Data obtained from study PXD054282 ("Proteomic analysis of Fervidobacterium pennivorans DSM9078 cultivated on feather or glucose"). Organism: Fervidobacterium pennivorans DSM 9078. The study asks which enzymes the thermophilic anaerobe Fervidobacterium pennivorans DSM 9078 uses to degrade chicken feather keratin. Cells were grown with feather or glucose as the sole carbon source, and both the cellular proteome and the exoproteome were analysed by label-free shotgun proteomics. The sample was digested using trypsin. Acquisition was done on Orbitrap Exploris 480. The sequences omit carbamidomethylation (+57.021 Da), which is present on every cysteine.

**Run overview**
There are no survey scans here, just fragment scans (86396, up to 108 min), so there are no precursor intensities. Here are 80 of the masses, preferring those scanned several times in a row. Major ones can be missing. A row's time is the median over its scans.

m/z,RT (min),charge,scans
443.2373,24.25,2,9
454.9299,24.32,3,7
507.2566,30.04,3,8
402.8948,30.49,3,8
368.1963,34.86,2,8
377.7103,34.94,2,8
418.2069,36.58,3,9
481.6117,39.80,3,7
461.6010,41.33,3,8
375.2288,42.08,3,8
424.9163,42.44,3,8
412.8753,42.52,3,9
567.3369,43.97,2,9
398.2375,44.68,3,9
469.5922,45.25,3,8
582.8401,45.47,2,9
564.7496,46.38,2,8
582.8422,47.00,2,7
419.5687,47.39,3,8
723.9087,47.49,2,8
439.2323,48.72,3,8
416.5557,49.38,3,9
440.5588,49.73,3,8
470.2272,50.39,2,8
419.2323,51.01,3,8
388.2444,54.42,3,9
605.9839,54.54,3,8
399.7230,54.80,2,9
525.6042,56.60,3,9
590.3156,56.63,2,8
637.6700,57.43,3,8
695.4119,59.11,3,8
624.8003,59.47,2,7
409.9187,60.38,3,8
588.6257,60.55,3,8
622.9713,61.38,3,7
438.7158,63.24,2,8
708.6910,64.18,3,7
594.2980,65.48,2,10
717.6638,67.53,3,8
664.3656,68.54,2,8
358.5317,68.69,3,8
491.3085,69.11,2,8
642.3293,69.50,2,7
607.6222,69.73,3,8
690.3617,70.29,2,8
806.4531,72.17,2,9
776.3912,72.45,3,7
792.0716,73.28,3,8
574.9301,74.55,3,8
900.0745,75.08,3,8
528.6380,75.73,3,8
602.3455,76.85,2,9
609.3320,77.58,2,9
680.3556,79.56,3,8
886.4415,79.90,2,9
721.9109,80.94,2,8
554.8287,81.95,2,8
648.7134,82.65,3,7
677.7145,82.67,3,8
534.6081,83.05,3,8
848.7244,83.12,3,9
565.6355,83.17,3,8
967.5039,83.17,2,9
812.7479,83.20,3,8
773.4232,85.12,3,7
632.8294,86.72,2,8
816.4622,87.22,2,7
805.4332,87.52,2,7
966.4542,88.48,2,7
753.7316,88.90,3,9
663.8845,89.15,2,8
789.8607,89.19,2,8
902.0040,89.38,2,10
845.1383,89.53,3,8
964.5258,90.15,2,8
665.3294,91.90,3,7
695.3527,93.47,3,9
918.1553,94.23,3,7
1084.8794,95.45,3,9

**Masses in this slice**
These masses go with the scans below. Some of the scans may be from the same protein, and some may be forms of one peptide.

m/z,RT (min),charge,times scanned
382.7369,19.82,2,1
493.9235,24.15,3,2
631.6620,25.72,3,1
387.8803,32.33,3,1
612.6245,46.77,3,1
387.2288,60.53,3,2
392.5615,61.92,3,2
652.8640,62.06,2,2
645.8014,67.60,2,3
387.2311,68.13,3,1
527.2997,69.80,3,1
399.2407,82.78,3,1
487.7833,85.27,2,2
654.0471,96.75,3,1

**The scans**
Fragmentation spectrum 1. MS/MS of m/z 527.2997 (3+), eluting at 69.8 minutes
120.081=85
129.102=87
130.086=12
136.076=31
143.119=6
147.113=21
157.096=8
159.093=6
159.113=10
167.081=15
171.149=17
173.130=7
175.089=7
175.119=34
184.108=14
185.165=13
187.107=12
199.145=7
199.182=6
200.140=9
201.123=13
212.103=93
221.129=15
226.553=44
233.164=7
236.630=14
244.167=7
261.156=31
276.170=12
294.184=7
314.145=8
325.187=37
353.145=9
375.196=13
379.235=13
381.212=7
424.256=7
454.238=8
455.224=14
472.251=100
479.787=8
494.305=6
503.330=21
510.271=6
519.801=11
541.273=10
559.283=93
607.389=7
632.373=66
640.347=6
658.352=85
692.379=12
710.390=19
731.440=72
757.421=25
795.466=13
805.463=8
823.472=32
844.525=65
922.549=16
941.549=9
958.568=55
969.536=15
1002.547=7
Peptide call: FKFLSSLVVSPNGGK
Confidence: very high, 99%
Alternatives: none close
Source protein: Dipeptidyl aminopeptidase/acylaminoacyl peptidase (Ferpe_1527, H9UDK2)
Annotation: 472.251: y5, 559.283: y6, 212.103: int. PN, 129.102: y1-H2O, 658.352: y7, 120.081: F immonium, 823.472: b7, 261.156: y3, 757.421: y8, 147.113: y1, 710.390: b6, 171.149: int. VV-CO, 455.224: y5-NH3, 236.630: y5 2+, 184.108: int. PN-CO, 375.196: y4, 201.123: int. LS, 276.170: b2, 130.086: y1-NH3, 187.107: y2-NH3, 692.379: b6-H2O, 541.273: y6-H2O, 805.463: b7-H2O, 173.130: int. LS-CO, 199.145: int. VV, 640.347: y7-H2O

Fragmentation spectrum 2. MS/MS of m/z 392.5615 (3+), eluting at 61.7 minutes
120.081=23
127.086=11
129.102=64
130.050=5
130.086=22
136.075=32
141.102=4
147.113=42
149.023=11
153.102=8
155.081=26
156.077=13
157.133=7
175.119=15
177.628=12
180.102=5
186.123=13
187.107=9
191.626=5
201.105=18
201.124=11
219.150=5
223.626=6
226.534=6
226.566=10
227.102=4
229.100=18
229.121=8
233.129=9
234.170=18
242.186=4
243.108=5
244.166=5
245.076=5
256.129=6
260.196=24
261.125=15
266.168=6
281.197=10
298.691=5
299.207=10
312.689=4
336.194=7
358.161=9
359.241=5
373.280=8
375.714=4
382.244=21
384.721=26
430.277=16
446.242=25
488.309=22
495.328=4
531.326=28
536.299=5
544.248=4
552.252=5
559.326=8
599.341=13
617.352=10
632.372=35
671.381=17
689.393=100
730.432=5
Peptide call: GKIM[Oxidation]LEDLLK
Confidence: very high, 99%
Alternatives: none close
Source protein: Dipeptidyl aminopeptidase/acylaminoacyl peptidase (Ferpe_1527, H9UDK2)
Annotation: 129.102: y1-H2O, 147.113: y1, 446.242: b4, 260.196: y2, 488.309: y4, 130.086: y1-NH3, 382.244: b4-CH4SO, 599.341: y5-H2O, 186.123: b2, 281.197: b3-H2O, 299.207: b3, 617.352: y5, 358.161: int. LED, 559.326: b5, 373.280: y3, 223.626: b4 2+, 730.432: y6, 141.102: b3-H2O 2+, 242.186: y2-H2O, 495.328: b5-CH4SO

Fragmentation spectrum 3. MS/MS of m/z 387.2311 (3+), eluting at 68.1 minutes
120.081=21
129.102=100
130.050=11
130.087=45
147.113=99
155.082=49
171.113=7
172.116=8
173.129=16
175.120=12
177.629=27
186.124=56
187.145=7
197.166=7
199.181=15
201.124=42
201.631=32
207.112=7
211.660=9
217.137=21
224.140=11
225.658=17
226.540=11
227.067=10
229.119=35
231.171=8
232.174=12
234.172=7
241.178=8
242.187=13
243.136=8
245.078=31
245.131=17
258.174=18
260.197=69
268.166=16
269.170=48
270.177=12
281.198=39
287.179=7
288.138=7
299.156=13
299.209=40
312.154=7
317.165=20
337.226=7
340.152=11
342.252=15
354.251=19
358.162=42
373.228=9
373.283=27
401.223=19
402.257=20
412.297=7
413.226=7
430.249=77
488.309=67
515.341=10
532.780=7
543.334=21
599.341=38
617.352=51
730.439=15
Relative to scan 2, this peptide measures about 15.99 Da lighter. Shared peaks include scan 2's b2, b3, y1, y2, y3, y4, y5 and y6. Moved by the same mass: that scan's b4 to 430.249, b5 to 543.334.
Peptide call: GKIMLEDLLK
Confidence: very high, 99%
Alternatives: none close
Source protein: Dipeptidyl aminopeptidase/acylaminoacyl peptidase (Ferpe_1527, H9UDK2)
Annotation: 129.102: y1-H2O, 147.113: y1, 430.249: b4, 260.197: y2, 488.309: y4, 186.124: b2, 617.352: y5, 130.087: y1-NH3, 358.162: int. LED, 201.124: int. DL-CO, 299.209: b3, 281.198: b3-H2O, 599.341: y5-H2O, 229.119: int. DL, 245.078: int. ED, 373.283: y3, 543.334: b5, 217.137: int. IM-CO, 402.257: a4, 245.131: int. IM, 730.439: y6, 242.187: y2-H2O, 340.152: int. LED-H2O, 515.341: a5, 227.067: int. ED-H2O, 373.228: int. KIM, 243.136: int. LE, 413.226: b4-NH3, 207.112: b4-NH3 2+, 187.145: y3 2+

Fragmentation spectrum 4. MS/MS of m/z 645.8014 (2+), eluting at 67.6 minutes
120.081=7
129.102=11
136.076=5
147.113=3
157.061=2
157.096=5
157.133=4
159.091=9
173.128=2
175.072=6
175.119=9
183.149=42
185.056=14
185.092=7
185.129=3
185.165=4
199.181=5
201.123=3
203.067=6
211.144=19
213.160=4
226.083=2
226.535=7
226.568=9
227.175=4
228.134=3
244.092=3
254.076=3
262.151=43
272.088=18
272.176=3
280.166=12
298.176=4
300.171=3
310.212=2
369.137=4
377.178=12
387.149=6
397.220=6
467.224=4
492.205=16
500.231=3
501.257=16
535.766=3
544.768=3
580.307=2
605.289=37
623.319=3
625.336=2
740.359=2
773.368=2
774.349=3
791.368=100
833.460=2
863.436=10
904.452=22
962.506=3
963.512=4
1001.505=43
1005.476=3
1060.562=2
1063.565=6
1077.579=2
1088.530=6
Peptide call: DSSPIWLDDSR
Confidence: very high, 99%
Alternatives: none close
Source protein: Dipeptidyl aminopeptidase/acylaminoacyl peptidase (Ferpe_1527, H9UDK2)
Annotation: 791.368: y6, 1001.505: y8, 262.151: y2, 183.149: int. PI-CO, 605.289: y5, 904.452: y7, 211.144: int. PI, 272.088: b3-H2O, 492.205: y4, 501.257: y8 2+, 185.056: b2-H2O, 280.166: int. SPI-H2O, 377.178: y3, 159.091: W immonium, 175.119: y1, 185.092: int. SP, 203.067: b2, 1088.530: y9, 387.149: b4, 397.220: int. PIW, 175.072: a2, 157.096: int. SP-CO, 369.137: b4-H2O, 298.176: int. SPI, 300.171: int. IW, 544.768: y9 2+, 272.176: int. IW-CO, 500.231: b5, 535.766: y9-H2O 2+, 740.359: int. PIWLDD, 625.336: int. PIWLD

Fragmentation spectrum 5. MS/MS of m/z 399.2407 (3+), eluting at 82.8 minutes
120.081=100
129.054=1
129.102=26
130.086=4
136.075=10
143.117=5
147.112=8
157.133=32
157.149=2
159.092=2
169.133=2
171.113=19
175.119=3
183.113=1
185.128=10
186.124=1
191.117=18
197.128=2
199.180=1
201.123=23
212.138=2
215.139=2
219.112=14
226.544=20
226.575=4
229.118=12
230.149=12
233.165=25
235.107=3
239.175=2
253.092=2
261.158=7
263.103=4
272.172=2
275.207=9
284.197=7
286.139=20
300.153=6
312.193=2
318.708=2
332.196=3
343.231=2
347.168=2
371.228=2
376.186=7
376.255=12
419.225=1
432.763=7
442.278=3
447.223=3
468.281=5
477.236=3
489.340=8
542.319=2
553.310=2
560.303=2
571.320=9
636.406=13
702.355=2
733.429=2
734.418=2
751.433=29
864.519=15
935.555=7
Peptide call: LFAIALGYVTK
Confidence: low, 45%
Alternatives: none close
Source protein: O-antigen polysaccharide polymerase Wzy (Ferpe_0108, H9U9S7), if the peptide is right
Annotation: 120.081: F immonium, 157.133: int. AI-CO, 751.433: y7, 129.102: y1-H2O, 233.165: a2, 201.123: int. VT, 171.113: int. LG, 191.117: int. FA-CO, 864.519: y8, 219.112: int. FA, 230.149: y2-H2O, 185.128: int. AI, 136.075: Y immonium, 147.112: y1, 261.158: b2, 432.763: y8 2+, 935.555: y9, 143.117: int. LG-CO, 468.281: y9 2+, 130.086: y1-NH3, 332.196: b3, 733.429: y7-H2O, 183.113: int. VT-H2O

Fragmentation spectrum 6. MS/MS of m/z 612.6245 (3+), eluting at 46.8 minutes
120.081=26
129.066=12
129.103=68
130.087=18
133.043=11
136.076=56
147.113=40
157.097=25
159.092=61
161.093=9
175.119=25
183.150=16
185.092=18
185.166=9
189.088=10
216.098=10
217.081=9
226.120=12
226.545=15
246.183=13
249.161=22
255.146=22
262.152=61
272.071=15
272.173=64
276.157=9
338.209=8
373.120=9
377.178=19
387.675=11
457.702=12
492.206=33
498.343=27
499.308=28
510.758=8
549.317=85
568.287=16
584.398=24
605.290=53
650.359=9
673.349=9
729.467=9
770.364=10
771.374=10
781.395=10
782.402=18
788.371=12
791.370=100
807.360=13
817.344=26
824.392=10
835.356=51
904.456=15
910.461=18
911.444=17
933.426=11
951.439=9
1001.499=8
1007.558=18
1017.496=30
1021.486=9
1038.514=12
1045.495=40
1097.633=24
Compared with scan 4, this peptide measures about 545.26 Da heavier. Shared peaks include that scan's y1, y2, y3, y4, y5, y6, y7 and y8. Shifted by that mass: that scan's b5 to 1045.495 (b10 here).
Peptide call: TSSNRDSSPIWLDDSR
Confidence: very high, 99%
Alternatives: none close
Source protein: Dipeptidyl aminopeptidase/acylaminoacyl peptidase (Ferpe_1527, H9UDK2)
Annotation: 791.370: y6, 159.092: W immonium, 262.152: y2, 605.290: y5, 835.356: b8, 1045.495: b10, 492.206: y4, 1017.496: a10, 817.344: b8-H2O, 175.119: y1, 377.178: y3, 904.456: y7, 807.360: a8, 457.702: b9-H2O 2+, 387.675: y6-NH3 2+, 824.392: y14 2+, 189.088: b2, 161.093: a2, 1001.499: y8

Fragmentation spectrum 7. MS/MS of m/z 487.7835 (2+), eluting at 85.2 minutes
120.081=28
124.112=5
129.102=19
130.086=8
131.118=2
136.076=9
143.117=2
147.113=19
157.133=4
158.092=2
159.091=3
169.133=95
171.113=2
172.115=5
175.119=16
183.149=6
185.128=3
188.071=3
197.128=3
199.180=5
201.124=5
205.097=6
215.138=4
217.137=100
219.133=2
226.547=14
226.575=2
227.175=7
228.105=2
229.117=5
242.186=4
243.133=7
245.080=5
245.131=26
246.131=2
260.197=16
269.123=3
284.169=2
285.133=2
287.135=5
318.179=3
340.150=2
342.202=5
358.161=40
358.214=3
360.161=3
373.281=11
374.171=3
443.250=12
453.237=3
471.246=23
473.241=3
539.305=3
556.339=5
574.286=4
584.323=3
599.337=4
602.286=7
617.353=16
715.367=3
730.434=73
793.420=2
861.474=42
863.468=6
Compared with scan 3, the neutral mass is about 185.12 Da lighter. The peaks in common include scan 3's y1, y2, y3, y5 and y6. Moved by the same mass: that scan's b4 to 245.131 (b2 here), b5 to 358.214 (b3 here).
Peptide call: IMLEDLLK
Confidence: very high, 99%
Alternatives: none close
Source protein: Dipeptidyl aminopeptidase/acylaminoacyl peptidase (Ferpe_1527, H9UDK2)
Annotation: 217.137: a2, 730.434: y6, 861.474: y7, 358.161: int. LED, 245.131: b2, 471.246: int. LEDL, 147.113: y1, 129.102: y1-H2O, 617.353: y5, 260.197: y2, 373.281: y3, 130.086: y1-NH3, 227.175: int. LL, 243.133: int. LE, 602.286: b5, 199.180: int. LL-CO, 201.124: int. DL-CO, 229.117: int. DL, 342.202: int. DLL, 574.286: a5, 215.138: int. LE-CO, 599.337: y5-H2O, 242.186: y2-H2O, 358.214: b3, 715.367: b6, 374.171: int. MLE, 340.150: int. LED-H2O

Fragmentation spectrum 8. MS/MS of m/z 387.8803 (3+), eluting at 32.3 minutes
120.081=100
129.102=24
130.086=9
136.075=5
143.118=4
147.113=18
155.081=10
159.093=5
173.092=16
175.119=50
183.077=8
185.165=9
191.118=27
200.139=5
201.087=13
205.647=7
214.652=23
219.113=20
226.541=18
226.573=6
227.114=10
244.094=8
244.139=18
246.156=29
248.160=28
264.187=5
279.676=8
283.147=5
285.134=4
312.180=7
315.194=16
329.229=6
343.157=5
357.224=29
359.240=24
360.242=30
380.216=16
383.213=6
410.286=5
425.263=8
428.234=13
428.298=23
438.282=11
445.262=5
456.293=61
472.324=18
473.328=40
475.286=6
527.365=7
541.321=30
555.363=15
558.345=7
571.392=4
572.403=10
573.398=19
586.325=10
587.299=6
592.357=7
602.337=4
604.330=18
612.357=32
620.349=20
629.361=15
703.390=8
Peptide call: unidentified
Part of the spectrum fits: SRLVVENLTK, 3+, precursor 386.90. Ions: 147.113: y1, 244.139: b2, 248.160: y2, 357.224: b3, 456.293: b4, 475.286: y4, 555.363: b5, 604.330: y5

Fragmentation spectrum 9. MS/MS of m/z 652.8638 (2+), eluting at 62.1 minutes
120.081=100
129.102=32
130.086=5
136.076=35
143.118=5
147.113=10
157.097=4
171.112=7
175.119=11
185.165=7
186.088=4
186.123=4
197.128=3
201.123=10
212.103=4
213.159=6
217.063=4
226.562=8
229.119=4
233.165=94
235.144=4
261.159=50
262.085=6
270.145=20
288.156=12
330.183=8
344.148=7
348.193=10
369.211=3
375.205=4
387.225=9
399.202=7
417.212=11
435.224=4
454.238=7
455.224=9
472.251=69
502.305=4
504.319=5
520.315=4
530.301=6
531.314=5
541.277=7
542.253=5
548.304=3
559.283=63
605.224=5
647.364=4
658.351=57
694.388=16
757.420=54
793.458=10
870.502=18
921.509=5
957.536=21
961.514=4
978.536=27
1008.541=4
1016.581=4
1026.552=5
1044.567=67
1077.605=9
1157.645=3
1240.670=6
Compared with scan 1, this peptide measures about 275.16 Da lighter. Shared peaks include that scan's y1, y5, y6, y7 and y8. Moved by the same mass: that scan's b6 to 435.224 (b4 here), b7 to 548.304 (b5 here).
Peptide call: FLSSLVVSPNGGK
Confidence: very high, 99%
Alternatives: none close
Source protein: Dipeptidyl aminopeptidase/acylaminoacyl peptidase (Ferpe_1527, H9UDK2)
Annotation: 120.081: F immonium, 233.165: a2, 472.251: y5, 1044.567: b10, 559.283: y6, 658.351: y7, 757.420: y8, 261.159: b2, 129.102: y1-H2O, 957.536: y10, 270.145: int. LSS-H2O, 870.502: y9, 288.156: int. LSS, 417.212: b4-H2O, 348.193: b3, 147.113: y1, 201.123: int. LS, 455.224: y5-NH3, 387.225: int. SSLV, 330.183: b3-H2O, 185.165: int. LV-CO, 541.277: y6-H2O, 530.301: b5-H2O, 213.159: int. LV, 542.253: y6-NH3, 130.086: y1-NH3, 1026.552: b10-H2O, 435.224: b4, 520.315: a5, 186.123: y2-H2O, 1016.581: a10, 212.103: int. PN, 548.304: b5, 1157.645: y12
Probable second peptide in the scan: M[Oxidation]NIDDIYVGQVYEVKR, 3+, precursor 653.33. Ions: 175.119: y1, 262.085: b2, 605.224: b5, 694.388: y5, 793.458: y6, 921.509: y7, 978.536: y8, 1077.605: y9, 1240.670: y10

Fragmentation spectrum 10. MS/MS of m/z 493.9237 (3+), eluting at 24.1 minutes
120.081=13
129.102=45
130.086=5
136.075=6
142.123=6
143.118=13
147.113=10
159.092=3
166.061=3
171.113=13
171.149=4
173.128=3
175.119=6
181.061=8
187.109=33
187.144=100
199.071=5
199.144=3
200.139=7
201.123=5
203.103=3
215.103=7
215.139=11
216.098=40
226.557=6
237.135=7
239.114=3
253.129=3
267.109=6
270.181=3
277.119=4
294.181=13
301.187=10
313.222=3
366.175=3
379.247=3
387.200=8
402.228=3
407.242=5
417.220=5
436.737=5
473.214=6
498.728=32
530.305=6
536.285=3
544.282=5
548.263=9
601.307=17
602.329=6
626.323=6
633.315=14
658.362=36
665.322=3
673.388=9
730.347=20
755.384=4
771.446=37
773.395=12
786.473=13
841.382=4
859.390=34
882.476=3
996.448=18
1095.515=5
Peptide call: TIAVVHEEGPTNGR
Confidence: very high, 99%
Alternatives: none close
Source protein: O-antigen polysaccharide polymerase Wzy (Ferpe_0108, H9U9S7)
Annotation: 187.144: a2, 859.390: y8, 498.728: y9 2+, 730.347: y7, 996.448: y9, 601.307: y6, 633.315: y12 2+, 215.139: b2, 548.263: y10 2+, 175.119: y1, 407.242: int. AVVH, 544.282: y5, 1095.515: y10, 841.382: y8-H2O, 366.175: int. VHE, 270.181: int. AVV
Probable second peptide in the scan: SQLGAIQNR, 2+, precursor 493.77. Ions: 216.098: b2, 417.220: y3, 530.305: y4, 658.362: y6, 771.446: y7

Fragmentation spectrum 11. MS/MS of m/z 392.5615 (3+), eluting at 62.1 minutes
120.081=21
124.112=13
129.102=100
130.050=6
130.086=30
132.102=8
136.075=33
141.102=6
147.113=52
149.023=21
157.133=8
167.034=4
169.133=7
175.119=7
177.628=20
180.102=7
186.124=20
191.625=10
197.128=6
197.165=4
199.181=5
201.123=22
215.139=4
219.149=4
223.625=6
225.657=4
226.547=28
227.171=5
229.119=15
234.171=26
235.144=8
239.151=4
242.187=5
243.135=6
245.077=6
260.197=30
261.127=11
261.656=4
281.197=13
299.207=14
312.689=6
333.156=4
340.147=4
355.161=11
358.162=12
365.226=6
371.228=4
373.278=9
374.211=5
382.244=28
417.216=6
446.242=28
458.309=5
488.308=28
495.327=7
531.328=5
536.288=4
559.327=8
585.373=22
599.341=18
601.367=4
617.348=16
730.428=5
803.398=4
Same precursor as scan 2 and at about the same time. The peaks in common include scan 2's b4 2+, b5, y1, y2, y3, y4, y5 and y6.
Peptide call: GKIM[Oxidation]LEDLLK
Confidence: very high, 99%
Alternatives: none close
Source protein: Dipeptidyl aminopeptidase/acylaminoacyl peptidase (Ferpe_1527, H9UDK2)
Annotation: 129.102: y1-H2O, 147.113: y1, 260.197: y2, 130.086: y1-NH3, 446.242: b4, 488.308: y4, 382.244: b4-CH4SO, 186.124: b2, 599.341: y5-H2O, 617.348: y5, 299.207: b3, 281.197: b3-H2O, 358.162: int. LED, 373.278: y3, 559.327: b5, 495.327: b5-CH4SO, 223.625: b4 2+, 141.102: b3-H2O 2+, 242.187: y2-H2O, 531.328: a5, 730.428: y6, 374.211: int. IM[Oxidation]L, 803.398: b7, 371.228: precursor-CH4SO 3+, 340.147: int. LED-H2O

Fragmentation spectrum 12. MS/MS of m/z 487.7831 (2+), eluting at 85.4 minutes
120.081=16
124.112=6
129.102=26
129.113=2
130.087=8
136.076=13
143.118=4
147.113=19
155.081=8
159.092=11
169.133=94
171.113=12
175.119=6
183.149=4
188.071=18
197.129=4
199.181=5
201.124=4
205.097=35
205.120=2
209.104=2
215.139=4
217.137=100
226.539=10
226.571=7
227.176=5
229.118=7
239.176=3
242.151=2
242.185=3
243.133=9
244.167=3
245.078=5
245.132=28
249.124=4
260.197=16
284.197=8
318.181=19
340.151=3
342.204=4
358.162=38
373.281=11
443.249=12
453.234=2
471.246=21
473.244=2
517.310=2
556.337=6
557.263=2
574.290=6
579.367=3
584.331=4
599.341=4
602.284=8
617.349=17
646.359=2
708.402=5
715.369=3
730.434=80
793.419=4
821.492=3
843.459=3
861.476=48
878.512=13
The same precursor as scan 7 and at about the same time. Recurring here: scan 7's b5, b6, y1, y2, y3, y5, y6 and y7.
Peptide call: IMLEDLLK
Confidence: very high, 99%
Alternatives: none close
Source protein: Dipeptidyl aminopeptidase/acylaminoacyl peptidase (Ferpe_1527, H9UDK2)
Annotation: 217.137: a2, 730.434: y6, 861.476: y7, 358.162: int. LED, 245.132: b2, 129.102: y1-H2O, 471.246: int. LEDL, 147.113: y1, 617.349: y5, 260.197: y2, 373.281: y3, 243.133: int. LE, 130.087: y1-NH3, 602.284: b5, 229.118: int. DL, 574.290: a5, 199.181: int. LL-CO, 227.176: int. LL, 245.078: int. ED, 599.341: y5-H2O, 342.204: int. DLL, 201.124: int. DL-CO, 215.139: int. LE-CO, 340.151: int. LED-H2O, 715.369: b6, 242.185: y2-H2O, 843.459: y7-H2O

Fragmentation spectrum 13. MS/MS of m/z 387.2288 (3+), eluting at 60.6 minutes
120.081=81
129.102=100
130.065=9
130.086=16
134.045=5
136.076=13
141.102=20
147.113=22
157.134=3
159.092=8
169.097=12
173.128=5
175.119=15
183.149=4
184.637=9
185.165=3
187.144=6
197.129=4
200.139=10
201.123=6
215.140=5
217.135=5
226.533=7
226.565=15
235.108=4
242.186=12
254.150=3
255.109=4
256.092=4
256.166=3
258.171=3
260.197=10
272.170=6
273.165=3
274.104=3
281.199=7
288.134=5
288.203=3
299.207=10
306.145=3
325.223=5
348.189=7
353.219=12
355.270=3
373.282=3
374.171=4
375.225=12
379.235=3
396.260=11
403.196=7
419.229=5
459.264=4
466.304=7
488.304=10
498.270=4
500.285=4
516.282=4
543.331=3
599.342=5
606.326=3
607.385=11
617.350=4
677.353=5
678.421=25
The same precursor as scan 3, but 8 min earlier. Recurring here: scan 3's b3, b5, y1, y2, y3, y3 2+, y4 and y5.
Peptide call: GKIMLEDLLK
Confidence: very high, 99%
Alternatives: none close
Source protein: Dipeptidyl aminopeptidase/acylaminoacyl peptidase (Ferpe_1527, H9UDK2)
Annotation: 129.102: y1-H2O, 147.113: y1, 141.102: b3-H2O 2+, 130.086: y1-NH3, 242.186: y2-H2O, 169.097: b2-NH3, 488.304: y4, 260.197: y2, 299.207: b3, 281.199: b3-H2O, 187.144: y3 2+, 272.170: b5 2+, 599.342: y5-H2O, 617.350: y5, 374.171: int. MLE, 543.331: b5, 373.282: y3, 355.270: y3-H2O

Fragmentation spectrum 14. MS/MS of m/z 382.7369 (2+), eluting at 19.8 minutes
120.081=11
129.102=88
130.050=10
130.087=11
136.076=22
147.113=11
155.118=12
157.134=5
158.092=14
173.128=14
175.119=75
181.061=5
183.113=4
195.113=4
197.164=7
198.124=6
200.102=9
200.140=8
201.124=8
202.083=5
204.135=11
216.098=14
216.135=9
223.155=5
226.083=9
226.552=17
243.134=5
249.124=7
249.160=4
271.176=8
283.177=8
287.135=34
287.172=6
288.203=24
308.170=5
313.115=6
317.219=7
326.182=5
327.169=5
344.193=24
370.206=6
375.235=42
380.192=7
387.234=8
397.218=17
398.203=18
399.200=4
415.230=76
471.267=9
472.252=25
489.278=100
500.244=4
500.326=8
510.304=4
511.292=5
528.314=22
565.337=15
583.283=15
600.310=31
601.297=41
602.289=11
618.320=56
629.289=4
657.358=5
Peptide call: AKTFLGK
Confidence: very low, 30%
Alternatives: none close
Source protein: O-antigen polysaccharide polymerase Wzy (Ferpe_0108, H9U9S7), if the peptide is right
Annotation: 129.102: y1-H2O, 565.337: y5, 147.113: y1, 120.081: F immonium, 204.135: y2, 130.087: y1-NH3, 283.177: b3-H2O, 200.140: b2, 317.219: y3, 183.113: b2-NH3
Probable second peptide in the scan: KSQALENSLR, 3+, precursor 382.55. Ions: 175.119: y1, 216.135: b2, 288.203: y2, 344.193: b3, 375.235: y3, 415.230: b4, 489.278: y4, 528.314: b5, 618.320: y5, 657.358: b6

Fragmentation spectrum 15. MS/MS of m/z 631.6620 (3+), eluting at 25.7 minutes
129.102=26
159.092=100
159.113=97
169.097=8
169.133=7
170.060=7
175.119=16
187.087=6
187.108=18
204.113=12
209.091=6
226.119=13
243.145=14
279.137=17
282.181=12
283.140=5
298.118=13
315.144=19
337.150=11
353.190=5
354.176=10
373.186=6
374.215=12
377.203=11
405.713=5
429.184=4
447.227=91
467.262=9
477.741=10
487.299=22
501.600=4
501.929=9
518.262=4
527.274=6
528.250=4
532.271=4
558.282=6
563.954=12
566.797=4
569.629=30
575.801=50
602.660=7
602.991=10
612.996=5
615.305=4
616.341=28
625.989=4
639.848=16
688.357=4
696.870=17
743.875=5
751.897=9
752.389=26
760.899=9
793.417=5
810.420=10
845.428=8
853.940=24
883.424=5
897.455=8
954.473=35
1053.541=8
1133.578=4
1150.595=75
Peptide call: SVWQNKPVGSGHEIAQR
Confidence: very high, 99%
Alternatives: none close
Source protein: O-antigen polysaccharide polymerase Wzy (Ferpe_0108, H9U9S7)
Annotation: 159.092: W immonium, 159.113: a2, 1150.595: y11, 575.801: y11 2+, 954.473: y9, 569.629: y15 3+, 616.341: y5, 752.389: y14-NH3 2+, 853.940: y15 2+, 487.299: y4, 315.144: int. WQ, 187.108: b2, 696.870: y13 2+, 639.848: y12 2+, 175.119: y1, 243.145: int. NK, 374.215: y3, 377.203: y6 2+, 810.420: y7, 477.741: y9 2+, 760.899: y14 2+, 751.897: y14-H2O 2+, 845.428: y15-NH3 2+, 169.097: b2-H2O, 1053.541: y10, 897.455: y8, 527.274: y10 2+, 373.186: b3, 405.713: y7 2+, 625.989: precursor-NH3 3+, 566.797: y11-H2O 2+, 688.357: y13-NH3 2+, 1133.578: y11-NH3

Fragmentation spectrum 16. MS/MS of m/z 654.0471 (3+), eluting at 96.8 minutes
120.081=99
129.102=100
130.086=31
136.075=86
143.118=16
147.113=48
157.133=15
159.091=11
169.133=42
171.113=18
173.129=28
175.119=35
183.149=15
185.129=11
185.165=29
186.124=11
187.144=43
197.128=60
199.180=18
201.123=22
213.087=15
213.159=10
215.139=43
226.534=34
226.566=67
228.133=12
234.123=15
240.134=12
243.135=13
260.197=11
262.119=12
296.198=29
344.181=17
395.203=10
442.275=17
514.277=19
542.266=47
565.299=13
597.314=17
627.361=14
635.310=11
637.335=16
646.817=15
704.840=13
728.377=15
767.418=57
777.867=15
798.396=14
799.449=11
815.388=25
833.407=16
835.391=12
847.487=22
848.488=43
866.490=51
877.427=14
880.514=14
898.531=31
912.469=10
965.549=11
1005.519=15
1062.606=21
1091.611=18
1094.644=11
Peptide call: VLKEELSVPVVLGGFFAR
Confidence: low, 45%
Alternatives: VLKEELSVPVVIGGFFAR (low, 45%)
Source protein: Fe-S oxidoreductase (Ferpe_1465, H9UDE1)
Annotation, assuming the first: 120.081: F immonium, 767.418: y7, 866.490: y8, 175.119: y1, 898.531: b8, 296.198: int. VPV, 185.165: a2, 1062.606: y10, 597.314: y5, 880.514: b8-H2O, 228.133: int. LGG, 262.119: int. GGF, 1094.644: b10, 799.449: b7, 965.549: y9, 213.159: b2

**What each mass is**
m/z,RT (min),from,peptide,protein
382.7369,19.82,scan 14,AKTFLGK (only a guess),"O-antigen polysaccharide polymerase Wzy (H9U9S7), if the peptide is right"
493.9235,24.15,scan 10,TIAVVHEEGPTNGR,O-antigen polysaccharide polymerase Wzy (H9U9S7)
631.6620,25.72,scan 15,SVWQNKPVGSGHEIAQR,O-antigen polysaccharide polymerase Wzy (H9U9S7)
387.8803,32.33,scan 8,unlabelled,-
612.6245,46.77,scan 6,TSSNRDSSPIWLDDSR,Dipeptidyl aminopeptidase/acylaminoacyl peptidase (H9UDK2)
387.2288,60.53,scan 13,GKIMLEDLLK,Dipeptidyl aminopeptidase/acylaminoacyl peptidase (H9UDK2)
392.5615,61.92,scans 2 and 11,GKIM[Oxidation]LEDLLK,Dipeptidyl aminopeptidase/acylaminoacyl peptidase (H9UDK2)
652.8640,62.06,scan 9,FLSSLVVSPNGGK,Dipeptidyl aminopeptidase/acylaminoacyl peptidase (H9UDK2)
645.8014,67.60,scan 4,DSSPIWLDDSR,Dipeptidyl aminopeptidase/acylaminoacyl peptidase (H9UDK2)
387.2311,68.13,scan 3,GKIMLEDLLK,Dipeptidyl aminopeptidase/acylaminoacyl peptidase (H9UDK2)
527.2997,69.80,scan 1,FKFLSSLVVSPNGGK,Dipeptidyl aminopeptidase/acylaminoacyl peptidase (H9UDK2)
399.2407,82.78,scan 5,LFAIALGYVTK (only a guess),"O-antigen polysaccharide polymerase Wzy (H9U9S7), if the peptide is right"
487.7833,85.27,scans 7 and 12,IMLEDLLK,Dipeptidyl aminopeptidase/acylaminoacyl peptidase (H9UDK2)
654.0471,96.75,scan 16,VLKEELSVPVVLGGFFAR (I or L uncertain),Fe-S oxidoreductase (H9UDE1)

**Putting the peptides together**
- Scans 1, 2, 3, 4, 6, 7, 9, 11, 12 and 13: 6 peptides of Dipeptidyl aminopeptidase/acylaminoacyl peptidase (Ferpe_1527, H9UDK2). These scans cover residues 2-26 and 59-74 of its 668 residues.
- Scans 10 and 15: 2 peptides of O-antigen polysaccharide polymerase Wzy (Ferpe_0108, H9U9S7). These scans cover residues 333-346 and 359-375 of its 480 residues. Scans 5 and 14 may belong here too.